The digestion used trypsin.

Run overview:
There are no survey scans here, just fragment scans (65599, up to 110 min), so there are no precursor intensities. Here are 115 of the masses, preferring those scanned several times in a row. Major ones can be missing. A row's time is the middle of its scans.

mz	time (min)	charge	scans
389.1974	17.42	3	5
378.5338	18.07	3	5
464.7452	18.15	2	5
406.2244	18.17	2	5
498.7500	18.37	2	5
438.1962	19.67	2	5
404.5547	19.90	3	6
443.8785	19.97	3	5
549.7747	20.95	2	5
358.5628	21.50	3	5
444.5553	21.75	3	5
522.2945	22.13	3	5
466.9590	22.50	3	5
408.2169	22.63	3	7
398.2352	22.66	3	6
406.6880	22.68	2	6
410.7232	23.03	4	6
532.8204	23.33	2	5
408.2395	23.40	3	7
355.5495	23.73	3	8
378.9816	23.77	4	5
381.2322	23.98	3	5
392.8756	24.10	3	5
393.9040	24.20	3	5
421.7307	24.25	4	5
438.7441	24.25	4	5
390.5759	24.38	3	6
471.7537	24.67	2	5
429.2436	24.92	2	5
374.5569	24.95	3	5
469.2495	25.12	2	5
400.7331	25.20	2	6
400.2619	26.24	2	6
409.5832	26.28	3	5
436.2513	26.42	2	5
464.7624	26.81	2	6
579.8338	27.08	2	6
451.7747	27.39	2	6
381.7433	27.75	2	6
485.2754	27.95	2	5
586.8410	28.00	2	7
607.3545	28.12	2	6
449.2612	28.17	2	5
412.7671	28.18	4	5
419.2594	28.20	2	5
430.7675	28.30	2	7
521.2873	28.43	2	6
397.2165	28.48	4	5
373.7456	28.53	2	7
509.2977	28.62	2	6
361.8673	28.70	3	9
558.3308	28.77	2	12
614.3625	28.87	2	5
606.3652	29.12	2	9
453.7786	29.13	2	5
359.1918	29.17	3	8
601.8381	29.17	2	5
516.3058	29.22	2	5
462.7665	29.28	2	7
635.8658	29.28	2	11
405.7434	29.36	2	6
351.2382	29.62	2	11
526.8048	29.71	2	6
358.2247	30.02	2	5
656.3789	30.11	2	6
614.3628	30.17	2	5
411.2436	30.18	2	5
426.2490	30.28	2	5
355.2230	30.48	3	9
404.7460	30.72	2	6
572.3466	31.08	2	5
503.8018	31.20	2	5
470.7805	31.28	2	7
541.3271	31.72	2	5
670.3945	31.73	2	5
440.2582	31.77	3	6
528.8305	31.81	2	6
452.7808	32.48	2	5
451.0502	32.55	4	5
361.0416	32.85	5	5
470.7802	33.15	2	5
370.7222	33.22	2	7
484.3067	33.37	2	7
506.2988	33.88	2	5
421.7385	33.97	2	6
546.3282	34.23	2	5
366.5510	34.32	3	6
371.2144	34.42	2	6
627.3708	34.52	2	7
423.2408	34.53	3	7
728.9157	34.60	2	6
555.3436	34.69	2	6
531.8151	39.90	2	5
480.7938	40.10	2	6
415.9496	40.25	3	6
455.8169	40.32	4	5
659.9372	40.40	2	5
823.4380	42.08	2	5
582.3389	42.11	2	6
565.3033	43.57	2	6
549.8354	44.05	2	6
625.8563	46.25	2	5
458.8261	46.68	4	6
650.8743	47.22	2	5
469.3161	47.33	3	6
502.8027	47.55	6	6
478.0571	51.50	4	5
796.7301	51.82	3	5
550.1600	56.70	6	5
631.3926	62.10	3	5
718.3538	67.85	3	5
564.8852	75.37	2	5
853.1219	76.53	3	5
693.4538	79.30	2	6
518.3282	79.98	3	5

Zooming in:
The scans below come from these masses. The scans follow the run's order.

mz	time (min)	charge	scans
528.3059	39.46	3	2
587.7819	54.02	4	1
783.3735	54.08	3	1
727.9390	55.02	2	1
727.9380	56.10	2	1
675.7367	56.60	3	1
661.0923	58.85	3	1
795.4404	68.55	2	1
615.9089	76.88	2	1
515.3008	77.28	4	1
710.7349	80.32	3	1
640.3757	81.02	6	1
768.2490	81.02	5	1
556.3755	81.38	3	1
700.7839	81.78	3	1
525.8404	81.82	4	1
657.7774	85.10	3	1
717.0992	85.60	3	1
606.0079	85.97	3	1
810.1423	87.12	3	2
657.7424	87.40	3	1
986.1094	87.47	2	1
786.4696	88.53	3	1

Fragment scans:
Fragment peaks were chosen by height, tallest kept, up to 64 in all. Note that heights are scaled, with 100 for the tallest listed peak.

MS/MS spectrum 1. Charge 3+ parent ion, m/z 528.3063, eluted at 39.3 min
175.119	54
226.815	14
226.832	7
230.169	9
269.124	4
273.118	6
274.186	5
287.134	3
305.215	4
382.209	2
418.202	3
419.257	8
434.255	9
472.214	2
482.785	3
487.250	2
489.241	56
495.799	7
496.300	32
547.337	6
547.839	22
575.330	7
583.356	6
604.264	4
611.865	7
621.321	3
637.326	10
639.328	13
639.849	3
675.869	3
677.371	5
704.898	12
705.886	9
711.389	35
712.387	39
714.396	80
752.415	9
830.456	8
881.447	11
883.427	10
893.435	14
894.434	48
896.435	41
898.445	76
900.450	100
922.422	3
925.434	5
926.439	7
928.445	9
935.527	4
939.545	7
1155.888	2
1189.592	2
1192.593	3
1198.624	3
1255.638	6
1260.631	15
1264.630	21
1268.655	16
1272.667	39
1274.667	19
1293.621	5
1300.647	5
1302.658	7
Candidates, best first:
1) [TMTpro]-ELK[TMTpro]DAGADR (secure, 99%)
Peaks accounted for:
489.241	y5
175.119	y1
547.839	b4^2+
704.898	b8^2+
434.255	b1
575.330	y8^2+
611.865	b6^2+
273.118	y2-NH3
583.356	b5^2+
547.337	b2
604.264	y6
305.215	cleaved tag
418.202	y4
472.214	y5-NH3

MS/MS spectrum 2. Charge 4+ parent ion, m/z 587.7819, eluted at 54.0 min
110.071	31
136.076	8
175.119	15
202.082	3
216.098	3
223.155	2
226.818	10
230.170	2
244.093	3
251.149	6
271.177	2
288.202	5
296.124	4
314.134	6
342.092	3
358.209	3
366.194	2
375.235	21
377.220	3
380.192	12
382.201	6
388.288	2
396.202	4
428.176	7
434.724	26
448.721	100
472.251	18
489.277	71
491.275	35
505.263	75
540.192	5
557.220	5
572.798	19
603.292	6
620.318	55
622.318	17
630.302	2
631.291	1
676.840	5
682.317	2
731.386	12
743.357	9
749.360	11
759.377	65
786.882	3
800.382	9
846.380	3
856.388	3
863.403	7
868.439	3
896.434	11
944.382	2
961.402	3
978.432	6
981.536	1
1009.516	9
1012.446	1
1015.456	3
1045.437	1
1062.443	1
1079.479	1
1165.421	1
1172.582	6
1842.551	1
Candidates, best first:
1) [TMTpro]-ADMHHLYPTDNEMNSIR (secure, 99%)
Peaks accounted for:
448.721	b5^2+
505.263	b6^2+
489.277	y4
759.377	b4
620.318	y5
491.275	b2
110.071	imm H
375.235	y3
472.251	y4-NH3
622.318	b3
175.119	y1
380.192	b4^2+
731.386	a4
896.434	b5
749.360	y6
800.382	b11^2+
743.357	b10^2+
1009.516	b6
136.076	imm Y
863.403	y7
428.176	internal PTDN
978.432	y8
1172.582	b7
603.292	y5-NH3
251.149	internal HL
314.134	internal PTD
676.840	b9-H2O^2+
288.202	y2
557.220	internal PTDNE
296.124	internal PTD-H2O
202.082	internal NS
868.439	a5
244.093	internal NE
358.209	y3-NH3
961.402	y8-NH3
856.388	b12-NH3^2+
846.380	y7-NH3
216.098	internal NE-CO
223.155	internal HL-CO
271.177	y2-NH3
1079.479	y9
1062.443	y9-NH3

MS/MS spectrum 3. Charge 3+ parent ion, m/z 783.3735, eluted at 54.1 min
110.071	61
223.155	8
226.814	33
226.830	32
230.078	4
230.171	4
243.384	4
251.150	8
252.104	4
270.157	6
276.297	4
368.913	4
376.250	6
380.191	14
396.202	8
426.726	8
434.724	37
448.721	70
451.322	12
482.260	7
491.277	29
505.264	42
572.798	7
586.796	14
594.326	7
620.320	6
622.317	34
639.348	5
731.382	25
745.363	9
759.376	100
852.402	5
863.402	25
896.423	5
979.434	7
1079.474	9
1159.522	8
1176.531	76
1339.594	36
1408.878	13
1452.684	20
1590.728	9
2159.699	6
The same neutral mass as scan 2, in a different charge state and at about the same time. The peaks in common include scan 2's b3, b4, b4^2+, b5^2+, b6^2+, y5, y7 and y9.
Candidates, best first:
1) [TMTpro]-ADMHHLYPTDNEMNSIR (secure, 99%)
Peaks accounted for:
759.376	b4
1176.531	y10
448.721	b5^2+
110.071	imm H
505.264	b6^2+
1339.594	y11
622.317	b3
491.277	b2
863.402	y7
731.382	a4
1452.684	y12
380.191	b4^2+
586.796	b7^2+
1079.474	y9
251.150	internal HL
223.155	internal HL-CO
594.326	a3
620.320	y5
376.250	b1
230.078	internal DN

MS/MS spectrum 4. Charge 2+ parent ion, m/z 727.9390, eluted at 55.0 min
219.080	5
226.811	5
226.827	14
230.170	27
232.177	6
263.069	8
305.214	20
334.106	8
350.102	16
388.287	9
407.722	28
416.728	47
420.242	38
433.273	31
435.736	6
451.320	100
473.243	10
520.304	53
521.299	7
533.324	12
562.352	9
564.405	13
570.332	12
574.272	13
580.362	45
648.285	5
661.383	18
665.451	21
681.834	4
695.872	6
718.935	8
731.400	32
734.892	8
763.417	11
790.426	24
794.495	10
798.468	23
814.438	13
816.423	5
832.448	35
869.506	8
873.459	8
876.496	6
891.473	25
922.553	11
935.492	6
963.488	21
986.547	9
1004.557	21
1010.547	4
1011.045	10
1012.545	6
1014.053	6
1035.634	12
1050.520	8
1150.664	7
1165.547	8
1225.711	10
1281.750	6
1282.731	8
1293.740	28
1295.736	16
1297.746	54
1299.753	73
Candidates, best first:
1) [TMTpro]-DIQQ[Deamidated]TIK[TMTpro] (secure, 99%)
Peaks accounted for:
451.320	y1
420.242	b1
891.473	b5
790.426	b4
1004.557	b6
665.451	y3
305.214	cleaved tag
661.383	b3
564.405	y2
1035.634	y6
533.324	b2
922.553	y5
794.495	y4
986.547	b6-H2O
718.935	prec-H2O^2+
873.459	b5-H2O

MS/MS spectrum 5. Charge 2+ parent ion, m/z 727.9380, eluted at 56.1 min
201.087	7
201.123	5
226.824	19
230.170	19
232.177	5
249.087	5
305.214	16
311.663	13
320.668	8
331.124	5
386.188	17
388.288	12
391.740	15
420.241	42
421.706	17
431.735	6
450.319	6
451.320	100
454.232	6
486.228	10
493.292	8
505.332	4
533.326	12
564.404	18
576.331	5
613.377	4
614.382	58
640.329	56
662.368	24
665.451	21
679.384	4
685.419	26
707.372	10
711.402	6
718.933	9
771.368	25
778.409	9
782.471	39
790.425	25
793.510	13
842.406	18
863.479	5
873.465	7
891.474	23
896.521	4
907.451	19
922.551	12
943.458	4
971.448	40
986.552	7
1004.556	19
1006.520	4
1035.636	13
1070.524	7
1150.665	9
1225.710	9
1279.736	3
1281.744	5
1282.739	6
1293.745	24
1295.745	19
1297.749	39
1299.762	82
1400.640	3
Same precursor as scan 4. A modification may sit on another residue here, which would move the fragments between the two sites. Recurring here: that scan's b4, b5, b6, y1, y2, y3, y5 and y6.
Candidates, best first:
1) [TMTpro]-DIQ[Deamidated]QTIK[TMTpro] (secure, 99%)
Peaks accounted for:
451.320	y1
420.241	b1
790.425	b4
662.368	b3
891.474	b5
665.451	y3
1004.556	b6
564.404	y2
305.214	cleaved tag
1035.636	y6
793.510	y4
922.551	y5
533.326	b2
718.933	prec-H2O^2+
873.465	b5-H2O
986.552	b6-H2O
863.479	a5
505.332	a2

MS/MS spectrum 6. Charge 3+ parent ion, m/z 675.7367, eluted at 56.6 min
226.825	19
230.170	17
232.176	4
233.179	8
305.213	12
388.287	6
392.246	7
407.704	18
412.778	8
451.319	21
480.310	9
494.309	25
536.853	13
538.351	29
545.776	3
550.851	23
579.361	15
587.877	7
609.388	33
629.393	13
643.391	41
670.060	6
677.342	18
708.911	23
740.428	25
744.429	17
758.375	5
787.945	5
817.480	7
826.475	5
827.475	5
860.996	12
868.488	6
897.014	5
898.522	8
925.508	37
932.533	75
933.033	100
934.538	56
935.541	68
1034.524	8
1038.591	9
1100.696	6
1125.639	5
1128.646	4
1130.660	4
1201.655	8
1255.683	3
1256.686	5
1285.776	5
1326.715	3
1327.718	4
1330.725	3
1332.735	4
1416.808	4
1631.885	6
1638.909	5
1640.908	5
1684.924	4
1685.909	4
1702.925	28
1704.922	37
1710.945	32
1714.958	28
Candidates, best first:
1) [TMTpro]-SK[TMTpro]YLGQMASK[TMTpro] (secure, 99%)
Peaks accounted for:
643.391	b6^2+
925.508	y6
609.388	y3
538.351	y2
740.428	y4
494.309	b3^2+
550.851	b4^2+
708.911	b7^2+
451.319	y1
744.429	b8^2+
579.361	b5^2+
305.213	cleaved tag
1038.591	y7
412.778	b2^2+
1201.655	y8
392.246	b1
817.480	y9^2+
868.488	y5
670.060	prec-NH3^3+
1100.696	b4
1285.776	b6
787.945	b9^2+
1416.808	b7

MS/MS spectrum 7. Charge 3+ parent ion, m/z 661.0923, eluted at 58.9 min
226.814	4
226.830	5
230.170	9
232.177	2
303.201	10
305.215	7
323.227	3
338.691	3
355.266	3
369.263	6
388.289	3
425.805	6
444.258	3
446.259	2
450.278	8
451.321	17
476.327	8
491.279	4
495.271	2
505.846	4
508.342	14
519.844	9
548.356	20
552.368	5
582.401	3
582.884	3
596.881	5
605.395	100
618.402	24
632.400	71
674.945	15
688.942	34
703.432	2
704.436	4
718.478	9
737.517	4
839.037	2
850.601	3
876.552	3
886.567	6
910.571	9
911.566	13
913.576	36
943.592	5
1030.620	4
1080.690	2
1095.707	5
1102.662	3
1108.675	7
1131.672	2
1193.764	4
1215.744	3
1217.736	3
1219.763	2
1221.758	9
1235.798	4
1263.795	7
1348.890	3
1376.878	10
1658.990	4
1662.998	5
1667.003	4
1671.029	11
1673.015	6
Candidates, best first:
1) [TMTpro]-K[TMTpro]LTSGPALPGK[TMTpro] (secure, 99%)
Peaks accounted for:
605.395	y3
632.400	b7^2+
688.942	b8^2+
548.356	b5^2+
451.321	y1
508.342	y2
303.201	y3^2+
1376.878	b8
519.844	b4^2+
718.478	y4
476.327	b3^2+
1263.795	b7
305.215	cleaved tag
369.263	b1^2+
886.567	y6
425.805	b2^2+
943.592	y7
1095.707	b5
596.881	b6^2+
737.517	b1
1235.798	a7
1030.620	y8
850.601	b2
1348.890	a8
1131.672	y9

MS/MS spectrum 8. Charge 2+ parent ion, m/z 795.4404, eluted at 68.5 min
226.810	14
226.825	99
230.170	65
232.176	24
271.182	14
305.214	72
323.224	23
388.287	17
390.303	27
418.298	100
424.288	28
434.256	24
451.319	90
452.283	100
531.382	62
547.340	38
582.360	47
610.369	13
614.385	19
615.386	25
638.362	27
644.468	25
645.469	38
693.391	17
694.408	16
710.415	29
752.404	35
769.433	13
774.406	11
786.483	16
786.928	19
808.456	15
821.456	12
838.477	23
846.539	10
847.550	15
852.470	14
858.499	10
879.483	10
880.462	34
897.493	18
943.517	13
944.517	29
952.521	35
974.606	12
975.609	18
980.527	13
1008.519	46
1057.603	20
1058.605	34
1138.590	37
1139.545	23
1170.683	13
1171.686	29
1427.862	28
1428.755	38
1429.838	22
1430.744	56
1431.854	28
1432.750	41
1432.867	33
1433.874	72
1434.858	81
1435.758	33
Candidates, best first:
1) [TMTpro]-FWNQQMK[TMTpro] (secure, 99%)
Peaks accounted for:
452.283	b1
451.319	y1
305.214	cleaved tag
582.360	y2
1008.519	b5
1138.590	y6
952.521	y5
752.404	b3
880.462	b4
710.415	y3
424.288	a1
638.362	b2
838.477	y4
786.928	prec-NH3^2+
693.391	y3-NH3
852.470	a4
610.369	a2
980.527	a5
821.456	y4-NH3

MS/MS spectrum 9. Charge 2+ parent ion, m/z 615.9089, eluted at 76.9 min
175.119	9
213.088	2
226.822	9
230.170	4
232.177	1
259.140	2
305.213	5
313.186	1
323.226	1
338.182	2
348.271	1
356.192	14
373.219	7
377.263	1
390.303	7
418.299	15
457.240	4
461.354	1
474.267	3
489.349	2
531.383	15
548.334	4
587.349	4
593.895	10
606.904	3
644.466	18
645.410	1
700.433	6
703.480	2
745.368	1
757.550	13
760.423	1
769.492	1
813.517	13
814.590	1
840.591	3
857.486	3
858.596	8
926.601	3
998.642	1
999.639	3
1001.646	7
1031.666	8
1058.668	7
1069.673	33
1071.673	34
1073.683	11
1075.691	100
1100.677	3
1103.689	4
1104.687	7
Candidates, best first:
1) [TMTpro]-ILILTPTR (secure, 99%)
Peaks accounted for:
644.466	b3
418.299	b1
531.383	b2
356.192	y3-NH3
813.517	y7
757.550	b4
175.119	y1
858.596	b5
390.303	a1
373.219	y3
700.433	y6
305.213	cleaved tag
587.349	y5
457.240	y4-NH3
474.267	y4
606.904	prec-H2O^2+
840.591	b5-H2O
259.140	y2-NH3

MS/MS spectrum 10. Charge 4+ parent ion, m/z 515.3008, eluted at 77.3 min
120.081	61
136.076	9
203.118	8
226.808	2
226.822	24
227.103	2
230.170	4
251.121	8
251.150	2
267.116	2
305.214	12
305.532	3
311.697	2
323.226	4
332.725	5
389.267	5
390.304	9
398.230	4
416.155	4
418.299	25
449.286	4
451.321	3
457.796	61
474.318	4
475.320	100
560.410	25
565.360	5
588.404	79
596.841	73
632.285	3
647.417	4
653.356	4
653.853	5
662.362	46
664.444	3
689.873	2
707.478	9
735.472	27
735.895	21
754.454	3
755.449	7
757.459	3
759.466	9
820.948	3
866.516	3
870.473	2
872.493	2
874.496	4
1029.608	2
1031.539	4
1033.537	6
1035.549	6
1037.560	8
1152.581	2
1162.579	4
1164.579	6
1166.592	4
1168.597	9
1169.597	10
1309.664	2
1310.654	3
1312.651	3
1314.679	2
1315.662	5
Candidates, best first:
1) [TMTpro]-IGLFMYDHLGK[TMTpro]R (secure, 99%)
Peaks accounted for:
475.320	b2
588.404	b3
596.841	y7^2+
120.081	imm F
457.796	y5^2+
662.362	y8^2+
735.472	b4
560.410	a3
418.299	b1
735.895	y9^2+
305.214	cleaved tag
707.478	a4
390.304	a1
136.076	imm Y
389.267	y4^2+
653.853	y8-NH3^2+
332.725	y3^2+
398.230	y7^3+
416.155	internal YDH
653.356	y8-H2O^2+
647.417	y3-NH3
449.286	y5-NH3^2+
820.948	y11^2+
866.516	b5
664.444	y3
305.532	y5^3+
1029.608	y6
251.150	internal HL

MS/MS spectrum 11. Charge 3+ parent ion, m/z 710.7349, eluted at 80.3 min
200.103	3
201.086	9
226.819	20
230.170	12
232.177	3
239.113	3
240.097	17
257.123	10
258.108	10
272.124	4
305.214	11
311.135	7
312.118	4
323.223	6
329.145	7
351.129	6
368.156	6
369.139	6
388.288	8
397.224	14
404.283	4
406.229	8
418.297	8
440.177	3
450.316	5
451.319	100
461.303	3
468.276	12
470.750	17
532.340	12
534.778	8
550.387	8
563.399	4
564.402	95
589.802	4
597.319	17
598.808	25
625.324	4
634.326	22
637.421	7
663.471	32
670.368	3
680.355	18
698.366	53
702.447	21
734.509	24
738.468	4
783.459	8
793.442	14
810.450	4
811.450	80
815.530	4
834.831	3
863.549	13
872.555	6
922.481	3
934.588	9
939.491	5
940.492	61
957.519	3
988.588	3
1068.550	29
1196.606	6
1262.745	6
Candidates, best first:
1) [TMTpro]-YETIEQQAEAVIK[TMTpro] (secure, 99%)
Peaks accounted for:
451.319	y1
564.402	y2
811.450	b4
940.492	b5
698.366	b3
663.471	y3
1068.550	b6
734.509	y4
680.355	b3-H2O
597.319	b2
240.097	internal EQ-H2O
793.442	b4-H2O
863.549	y5
468.276	b1
305.214	cleaved tag
257.123	internal QQ
258.108	internal EQ
201.086	internal AE
934.588	y6
783.459	a4
329.145	internal QAE
311.135	internal QAE-H2O
1196.606	b7
272.124	internal AEA
200.103	internal QA
922.481	b5-H2O
670.368	a3
Probable co-eluting peptide: [TMTpro]-INLGIGVYK[TMTpro]DETGK[TMTpro]TPVLTSVK[TMTpro] (5+, m/z 710.63): b2 532.340, y2 550.387, y3 637.421, b4 702.447, y4 738.468, b5 815.530, b6 872.555

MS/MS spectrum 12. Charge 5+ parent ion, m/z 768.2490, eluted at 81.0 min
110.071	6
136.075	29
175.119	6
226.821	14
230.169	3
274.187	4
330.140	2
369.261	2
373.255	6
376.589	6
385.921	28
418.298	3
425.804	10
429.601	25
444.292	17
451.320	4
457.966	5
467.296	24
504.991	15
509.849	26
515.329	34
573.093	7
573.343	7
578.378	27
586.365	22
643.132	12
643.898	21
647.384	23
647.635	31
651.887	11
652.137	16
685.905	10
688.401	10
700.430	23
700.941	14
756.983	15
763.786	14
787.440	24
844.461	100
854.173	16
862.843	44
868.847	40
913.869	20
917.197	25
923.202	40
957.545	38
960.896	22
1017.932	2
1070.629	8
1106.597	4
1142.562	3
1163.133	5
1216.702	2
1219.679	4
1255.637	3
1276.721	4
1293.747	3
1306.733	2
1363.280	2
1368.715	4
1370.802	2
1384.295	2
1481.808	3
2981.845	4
Candidates, best first:
1) [TMTpro]-K[TMTpro]IPAHMIIIASHRPDITTYLLGSNAAAVVR (secure, 99%)
Peaks accounted for:
844.461	y9
868.847	b18^3+
923.202	b19^3+
957.545	y10
515.329	y5
136.075	imm Y
385.921	b5^3+
578.378	b5^2+
509.849	b4^2+
429.601	b6^3+
787.440	y8
467.296	b7^3+
960.896	b20^3+
586.365	y6
643.898	b6^2+
444.292	y4
756.983	b8^2+
504.991	b8^3+
763.786	b15^3+
425.804	b2^2+
1070.629	y11
175.119	y1
373.255	y3
110.071	imm H
1163.133	y22^2+
1219.679	y23^2+
274.187	y2
1106.597	y21^2+
369.261	b1^2+
330.140	internal GSNA
1384.295	b19^2+

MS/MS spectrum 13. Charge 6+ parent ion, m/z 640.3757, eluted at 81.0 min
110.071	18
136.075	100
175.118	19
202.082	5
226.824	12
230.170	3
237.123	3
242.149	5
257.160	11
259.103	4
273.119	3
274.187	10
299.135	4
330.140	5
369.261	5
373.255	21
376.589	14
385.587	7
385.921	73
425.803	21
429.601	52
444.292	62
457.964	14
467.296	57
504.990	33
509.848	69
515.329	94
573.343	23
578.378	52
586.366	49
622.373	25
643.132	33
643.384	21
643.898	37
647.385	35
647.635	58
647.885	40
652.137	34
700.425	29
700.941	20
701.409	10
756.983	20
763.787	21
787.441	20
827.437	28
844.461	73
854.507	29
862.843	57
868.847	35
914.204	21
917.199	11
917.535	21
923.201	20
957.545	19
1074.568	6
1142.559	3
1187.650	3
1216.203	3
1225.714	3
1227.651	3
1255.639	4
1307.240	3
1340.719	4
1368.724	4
Same neutral mass as scan 12, in a different charge state and at about the same time. The peaks in common include that scan's y2, y3, y4, y5, y6, y8, y9 and y10.
Candidates, best first:
1) [TMTpro]-K[TMTpro]IPAHMIIIASHRPDITTYLLGSNAAAVVR (secure, 99%)
Peaks accounted for:
136.075	imm Y
515.329	y5
385.921	b5^3+
844.461	y9
509.848	b4^2+
444.292	y4
467.296	b7^3+
429.601	b6^3+
578.378	b5^2+
586.366	y6
643.898	b6^2+
868.847	b18^3+
504.990	b8^3+
827.437	y9-NH3
763.787	b15^3+
425.803	b2^2+
373.255	y3
787.441	y8
756.983	b8^2+
923.201	b19^3+
175.118	y1
957.545	y10
110.071	imm H
257.160	y2-NH3
274.187	y2
202.082	internal SN
242.149	internal AAV
330.140	internal GSNA
369.261	b1^2+
259.103	internal GSN
273.119	internal SNA

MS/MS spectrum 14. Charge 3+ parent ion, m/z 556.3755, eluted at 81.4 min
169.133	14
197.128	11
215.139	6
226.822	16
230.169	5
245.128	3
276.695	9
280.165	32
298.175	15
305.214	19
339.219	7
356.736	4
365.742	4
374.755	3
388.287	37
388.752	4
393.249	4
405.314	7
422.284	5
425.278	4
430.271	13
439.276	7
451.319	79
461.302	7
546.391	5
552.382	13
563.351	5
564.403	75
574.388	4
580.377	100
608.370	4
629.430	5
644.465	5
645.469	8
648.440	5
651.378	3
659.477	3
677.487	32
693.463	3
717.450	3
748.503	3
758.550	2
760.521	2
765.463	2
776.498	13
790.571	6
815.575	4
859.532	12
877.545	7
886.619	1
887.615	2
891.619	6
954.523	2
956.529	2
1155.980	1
Candidates, best first:
1) K[TMTpro]FPVTILLK[TMTpro] (favoured, 70%)
2) [TMTpro]-KFPVTILLK[TMTpro] (outside chance, 25%)
The fragments leave the site open.
Fragments explained for the leading candidate:
580.377	b2
451.319	y1
564.403	y2
280.165	internal PVT-H2O
677.487	y3
305.214	cleaved tag
298.175	internal PVT
169.133	internal PV-CO
430.271	b5-H2O^2+
776.498	b4
552.382	a2
859.532	b5-H2O
197.128	internal PV
339.219	b3^2+
405.314	a1
439.276	b5^2+
877.545	b5
215.139	internal TI
891.619	y5
790.571	y4
546.391	y2-H2O
563.351	b2-NH3
388.752	b4^2+
659.477	y3-H2O
748.503	a4
245.128	internal FP

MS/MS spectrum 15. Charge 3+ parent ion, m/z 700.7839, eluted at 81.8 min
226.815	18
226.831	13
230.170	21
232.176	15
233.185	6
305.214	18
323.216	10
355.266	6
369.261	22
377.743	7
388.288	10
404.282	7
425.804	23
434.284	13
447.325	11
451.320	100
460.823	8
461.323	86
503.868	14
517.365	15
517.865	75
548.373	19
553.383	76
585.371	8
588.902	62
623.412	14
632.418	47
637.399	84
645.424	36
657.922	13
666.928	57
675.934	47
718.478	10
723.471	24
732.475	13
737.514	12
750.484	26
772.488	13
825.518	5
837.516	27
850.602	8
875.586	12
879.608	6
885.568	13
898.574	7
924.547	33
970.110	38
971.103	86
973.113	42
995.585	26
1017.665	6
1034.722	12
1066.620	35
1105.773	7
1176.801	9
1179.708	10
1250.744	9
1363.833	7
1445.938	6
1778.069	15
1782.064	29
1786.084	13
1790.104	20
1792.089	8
Candidates, best first:
1) [TMTpro]-K[TMTpro]LAIAASSLWK[TMTpro] (secure, 99%)
Peaks accounted for:
451.320	y1
461.323	b3^2+
637.399	y2
553.383	b5^2+
517.865	b4^2+
588.902	b6^2+
666.928	b8-H2O^2+
632.418	b7^2+
675.934	b8^2+
1066.620	y7
924.547	y5
837.516	y4
750.484	y3
995.585	y6
723.471	b9-H2O^2+
425.804	b2^2+
369.261	b1^2+
305.214	cleaved tag
623.412	b7-H2O^2+
732.475	b9^2+
737.514	b1
1034.722	b4
1179.708	y8
1250.744	y9
1176.801	b6
850.602	b2
1363.833	y10
1445.938	b9-H2O
825.518	b10^2+

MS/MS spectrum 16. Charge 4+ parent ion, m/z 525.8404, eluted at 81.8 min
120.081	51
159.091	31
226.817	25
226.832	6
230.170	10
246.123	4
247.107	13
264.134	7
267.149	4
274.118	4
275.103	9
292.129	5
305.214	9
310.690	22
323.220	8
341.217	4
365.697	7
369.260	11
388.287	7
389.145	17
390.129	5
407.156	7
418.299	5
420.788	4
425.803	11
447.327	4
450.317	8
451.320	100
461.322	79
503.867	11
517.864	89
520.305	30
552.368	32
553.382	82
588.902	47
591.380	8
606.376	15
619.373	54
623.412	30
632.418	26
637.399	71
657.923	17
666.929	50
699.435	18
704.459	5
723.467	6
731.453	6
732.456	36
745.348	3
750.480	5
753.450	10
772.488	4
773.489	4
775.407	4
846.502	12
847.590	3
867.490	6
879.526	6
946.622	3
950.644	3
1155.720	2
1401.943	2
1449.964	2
Same neutral mass as scan 15, at another charge and at about the same time. The peaks in common include scan 15's b3^2+, b4^2+, b5^2+, b6^2+, b7^2+, y1, y2 and y3.
Candidates, best first:
1) [TMTpro]-K[TMTpro]LAIAASSLWK[TMTpro] (secure, 99%)
Peaks accounted for:
451.320	y1
517.864	b4^2+
553.382	b5^2+
461.322	b3^2+
637.399	y2
666.929	b8-H2O^2+
588.902	b6^2+
159.091	imm W
623.412	b7-H2O^2+
632.418	b7^2+
310.690	y2-NH3^2+
425.803	b2^2+
369.260	b1^2+
305.214	cleaved tag
723.467	b9-H2O^2+
750.480	y3

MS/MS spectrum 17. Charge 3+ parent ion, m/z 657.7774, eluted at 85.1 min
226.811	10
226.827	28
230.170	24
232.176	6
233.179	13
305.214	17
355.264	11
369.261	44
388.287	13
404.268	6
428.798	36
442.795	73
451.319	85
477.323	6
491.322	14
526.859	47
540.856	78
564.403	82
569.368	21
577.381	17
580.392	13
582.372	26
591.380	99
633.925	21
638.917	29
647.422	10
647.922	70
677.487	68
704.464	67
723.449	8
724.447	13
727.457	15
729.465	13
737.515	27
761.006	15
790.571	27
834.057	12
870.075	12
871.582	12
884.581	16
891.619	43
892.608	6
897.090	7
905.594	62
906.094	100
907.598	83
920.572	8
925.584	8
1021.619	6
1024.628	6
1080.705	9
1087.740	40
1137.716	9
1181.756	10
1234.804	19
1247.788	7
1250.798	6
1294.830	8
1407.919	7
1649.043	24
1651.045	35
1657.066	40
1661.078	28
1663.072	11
Candidates, best first:
1) [TMTpro]-K[TMTpro]FPVTILLK[TMTpro] (secure, 99%)
Peaks accounted for:
591.380	b5^2+
451.319	y1
564.403	y2
540.856	b4^2+
442.795	b2^2+
647.922	b6^2+
677.487	y3
704.464	b7^2+
369.261	b1^2+
891.619	y5
1087.740	y7
638.917	b6-H2O^2+
790.571	y4
737.515	b1
582.372	b5-H2O^2+
1234.804	y8
305.214	cleaved tag
884.581	b2
761.006	b8^2+
491.322	b3^2+
1181.756	b5
1080.705	b4
1294.830	b6
1407.919	b7

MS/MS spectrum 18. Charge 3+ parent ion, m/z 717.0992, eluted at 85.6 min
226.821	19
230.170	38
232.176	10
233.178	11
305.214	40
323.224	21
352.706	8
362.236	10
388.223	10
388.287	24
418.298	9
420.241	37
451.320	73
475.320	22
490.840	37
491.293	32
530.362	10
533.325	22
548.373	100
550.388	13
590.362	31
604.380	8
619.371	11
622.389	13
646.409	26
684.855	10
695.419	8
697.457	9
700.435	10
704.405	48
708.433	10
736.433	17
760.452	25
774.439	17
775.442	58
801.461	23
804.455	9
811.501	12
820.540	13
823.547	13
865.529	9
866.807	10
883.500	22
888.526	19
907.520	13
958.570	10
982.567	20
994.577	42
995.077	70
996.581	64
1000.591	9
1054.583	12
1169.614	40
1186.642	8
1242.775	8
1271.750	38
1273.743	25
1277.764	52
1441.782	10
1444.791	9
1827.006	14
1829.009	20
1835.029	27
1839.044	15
Candidates, best first:
1) [TMTpro]-DLLNFFDK[TMTpro]PK[TMTpro] (secure, 99%)
Peaks accounted for:
548.373	y2
451.320	y1
305.214	cleaved tag
1169.614	b7
420.241	b1
490.840	y3^2+
646.409	b3
760.452	b4
801.461	b8^2+
533.325	b2
907.520	b5
1054.583	b6
530.362	y2-H2O
865.529	y9^2+
1242.775	y5
695.419	y6^2+

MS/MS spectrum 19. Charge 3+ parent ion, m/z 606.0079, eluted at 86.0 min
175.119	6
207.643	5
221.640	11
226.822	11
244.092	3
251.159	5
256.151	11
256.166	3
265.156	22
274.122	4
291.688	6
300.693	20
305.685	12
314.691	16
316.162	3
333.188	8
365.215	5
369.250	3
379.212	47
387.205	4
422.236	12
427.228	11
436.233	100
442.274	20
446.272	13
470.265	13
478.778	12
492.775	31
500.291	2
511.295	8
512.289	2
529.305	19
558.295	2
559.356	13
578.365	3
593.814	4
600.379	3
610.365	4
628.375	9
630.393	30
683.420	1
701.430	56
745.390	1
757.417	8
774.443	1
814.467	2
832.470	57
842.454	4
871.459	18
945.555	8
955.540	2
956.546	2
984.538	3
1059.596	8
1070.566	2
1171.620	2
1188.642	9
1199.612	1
Candidates, best first:
1) [TMTpro]-HSVENIMAAILASR (uncertain, 50%)
2) [TMTpro]-HSVENLMAAILASR (uncertain, 50%)
These differ only by I and L, which have the same mass.
Fragments explained for the leading candidate:
436.233	b5^2+
832.470	y8
701.430	y7
379.212	b4^2+
492.775	b6^2+
630.393	y6
265.156	b2^2+
442.274	b1
529.305	b2
871.459	b5
314.691	b3^2+
559.356	y5
446.272	y4
305.685	b3-H2O^2+
427.228	b5-H2O^2+
256.151	b2-H2O^2+
221.640	b1^2+
628.375	b3
1188.642	y11
1059.596	y10
757.417	b4
945.555	y9
511.295	b2-H2O
333.188	y3
175.119	y1
274.122	internal MAA
593.814	b8^2+
610.365	b3-H2O
387.205	internal IMAA
369.250	internal AAIL
244.092	internal EN
984.538	b6
256.166	internal AAI
316.162	y3-NH3
600.379	a3
558.295	b7^2+
1171.620	y11-NH3
956.546	a6
814.467	y8-H2O
683.420	y7-H2O

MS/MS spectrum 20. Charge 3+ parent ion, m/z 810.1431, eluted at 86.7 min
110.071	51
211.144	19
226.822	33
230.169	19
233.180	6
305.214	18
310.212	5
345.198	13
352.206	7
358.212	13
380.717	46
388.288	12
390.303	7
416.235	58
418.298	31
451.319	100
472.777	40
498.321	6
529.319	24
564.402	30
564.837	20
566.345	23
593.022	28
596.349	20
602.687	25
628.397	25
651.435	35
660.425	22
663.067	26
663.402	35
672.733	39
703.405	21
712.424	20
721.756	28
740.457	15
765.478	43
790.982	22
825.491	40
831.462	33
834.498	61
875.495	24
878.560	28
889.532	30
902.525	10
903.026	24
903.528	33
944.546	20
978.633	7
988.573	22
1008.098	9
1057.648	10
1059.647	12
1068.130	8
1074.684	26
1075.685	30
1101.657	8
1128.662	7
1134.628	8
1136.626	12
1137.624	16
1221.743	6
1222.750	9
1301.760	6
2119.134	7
Candidates, best first:
1) [TMTpro]-AGAANAALLAAQILATHDK[TMTpro] (secure, 99%)
Peaks accounted for:
451.319	y1
110.071	imm H
831.462	b7
875.495	y5
566.345	y2
988.573	y6
703.405	y3
944.546	b8
305.214	cleaved tag
1101.657	y7
352.206	y3^2+
1128.662	b10

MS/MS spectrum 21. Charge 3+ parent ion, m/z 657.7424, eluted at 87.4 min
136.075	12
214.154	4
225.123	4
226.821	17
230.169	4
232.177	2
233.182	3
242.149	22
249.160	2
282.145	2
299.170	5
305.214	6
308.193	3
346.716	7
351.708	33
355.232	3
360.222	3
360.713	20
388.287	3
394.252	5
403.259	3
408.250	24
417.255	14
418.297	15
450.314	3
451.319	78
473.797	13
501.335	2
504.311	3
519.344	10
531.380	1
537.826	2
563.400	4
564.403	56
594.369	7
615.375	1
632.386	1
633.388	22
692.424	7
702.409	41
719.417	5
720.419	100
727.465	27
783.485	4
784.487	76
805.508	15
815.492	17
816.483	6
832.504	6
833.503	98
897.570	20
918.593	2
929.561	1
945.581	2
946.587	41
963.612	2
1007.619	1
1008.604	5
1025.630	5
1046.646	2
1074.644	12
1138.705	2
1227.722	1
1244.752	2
Candidates, best first:
1) [TMTpro]-LTNSIIQLGYLK[TMTpro] (secure, 99%)
Peaks accounted for:
720.419	b4
833.503	b5
451.319	y1
784.487	y4
564.403	y2
946.587	b6
702.409	b4-H2O
727.465	y3
633.388	b3
242.149	internal IQ
897.570	y5
815.492	b5-H2O
805.508	a5
418.297	b1
1074.644	b7
136.075	imm Y
519.344	b2
692.424	a4
816.483	b5-NH3
305.214	cleaved tag
299.170	internal QLG
1008.604	y6-NH3
1025.630	y6
214.154	internal IQ-CO
355.232	internal IIQ
501.335	b2-H2O
1244.752	b9
1138.705	y7
918.593	a6
1046.646	a7
615.375	b3-H2O
929.561	b6-NH3
1227.722	b9-NH3

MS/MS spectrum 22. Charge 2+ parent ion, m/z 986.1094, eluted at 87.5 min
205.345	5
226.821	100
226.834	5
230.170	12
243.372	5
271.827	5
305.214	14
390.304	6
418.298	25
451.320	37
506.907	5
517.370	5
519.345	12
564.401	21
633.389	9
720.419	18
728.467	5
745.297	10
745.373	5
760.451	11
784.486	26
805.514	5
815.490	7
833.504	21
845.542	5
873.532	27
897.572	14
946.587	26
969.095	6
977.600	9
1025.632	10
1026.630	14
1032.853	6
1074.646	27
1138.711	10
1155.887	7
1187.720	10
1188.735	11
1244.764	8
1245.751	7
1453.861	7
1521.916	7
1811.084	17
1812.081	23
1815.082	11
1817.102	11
Same neutral mass as scan 21, in a different charge state and at about the same time. The peaks in common include that scan's b6, b7, y1, y2, y4, y5, y6 and y7.
Candidates, best first:
1) [TMTpro]-LTNSIIQLGYLK[TMTpro] (secure, 99%)
Peaks accounted for:
451.320	y1
1074.646	b7
784.486	y4
946.587	b6
418.298	b1
564.401	y2
833.504	b5
720.419	b4
305.214	cleaved tag
897.572	y5
519.345	b2
1187.720	b8
1025.632	y6
1138.711	y7
977.600	prec-NH3^2+
633.389	b3
815.490	b5-H2O
390.304	a1
805.514	a5

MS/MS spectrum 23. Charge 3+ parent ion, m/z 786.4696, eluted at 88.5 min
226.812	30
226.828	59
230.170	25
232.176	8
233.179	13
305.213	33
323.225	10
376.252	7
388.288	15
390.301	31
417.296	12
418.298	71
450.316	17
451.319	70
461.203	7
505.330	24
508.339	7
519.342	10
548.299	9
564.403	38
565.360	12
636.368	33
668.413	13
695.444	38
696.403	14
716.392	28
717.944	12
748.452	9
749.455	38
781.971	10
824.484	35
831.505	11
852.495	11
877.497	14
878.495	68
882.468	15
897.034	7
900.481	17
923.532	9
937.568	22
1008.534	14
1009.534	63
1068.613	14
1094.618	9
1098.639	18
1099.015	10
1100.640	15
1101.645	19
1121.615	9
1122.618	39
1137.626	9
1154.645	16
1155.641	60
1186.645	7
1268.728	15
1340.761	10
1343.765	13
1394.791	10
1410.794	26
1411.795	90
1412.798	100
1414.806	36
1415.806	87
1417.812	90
Candidates, best first:
1) [TMTpro]-AGDLLK[TMTpro]EVAGVMGGK[TMTpro] (probable, 85%)
Peaks accounted for:
451.319	y1
305.213	cleaved tag
696.403	y4
668.413	b7^2+
717.944	b8^2+
565.360	y3
852.495	y6
831.505	b11^2+
781.971	b10^2+
548.299	b3
923.532	y7
376.252	b1
897.034	b12^2+
508.339	y2

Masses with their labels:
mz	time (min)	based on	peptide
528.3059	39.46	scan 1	[TMTpro]-ELK[TMTpro]DAGADR
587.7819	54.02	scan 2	[TMTpro]-ADMHHLYPTDNEMNSIR
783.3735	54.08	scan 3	[TMTpro]-ADMHHLYPTDNEMNSIR
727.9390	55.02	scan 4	[TMTpro]-DIQQ[Deamidated]TIK[TMTpro]
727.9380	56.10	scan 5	[TMTpro]-DIQ[Deamidated]QTIK[TMTpro]
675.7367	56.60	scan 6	[TMTpro]-SK[TMTpro]YLGQMASK[TMTpro]
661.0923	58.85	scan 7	[TMTpro]-K[TMTpro]LTSGPALPGK[TMTpro]
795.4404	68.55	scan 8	[TMTpro]-FWNQQMK[TMTpro]
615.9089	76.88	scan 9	[TMTpro]-ILILTPTR
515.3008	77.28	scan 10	[TMTpro]-IGLFMYDHLGK[TMTpro]R
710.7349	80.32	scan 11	[TMTpro]-YETIEQQAEAVIK[TMTpro]
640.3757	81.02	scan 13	[TMTpro]-K[TMTpro]IPAHMIIIASHRPDITTYLLGSNAAAVVR
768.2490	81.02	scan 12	[TMTpro]-K[TMTpro]IPAHMIIIASHRPDITTYLLGSNAAAVVR
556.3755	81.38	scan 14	K[TMTpro]FPVTILLK[TMTpro] (site uncertain)
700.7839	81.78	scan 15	[TMTpro]-K[TMTpro]LAIAASSLWK[TMTpro]
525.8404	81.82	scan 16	[TMTpro]-K[TMTpro]LAIAASSLWK[TMTpro]
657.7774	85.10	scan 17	[TMTpro]-K[TMTpro]FPVTILLK[TMTpro]
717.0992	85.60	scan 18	[TMTpro]-DLLNFFDK[TMTpro]PK[TMTpro]
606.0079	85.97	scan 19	[TMTpro]-HSVENIMAAILASR (I or L uncertain)
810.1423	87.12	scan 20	[TMTpro]-AGAANAALLAAQILATHDK[TMTpro]
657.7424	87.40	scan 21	[TMTpro]-LTNSIIQLGYLK[TMTpro]
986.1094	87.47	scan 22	[TMTpro]-LTNSIIQLGYLK[TMTpro]
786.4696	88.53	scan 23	[TMTpro]-AGDLLK[TMTpro]EVAGVMGGK[TMTpro]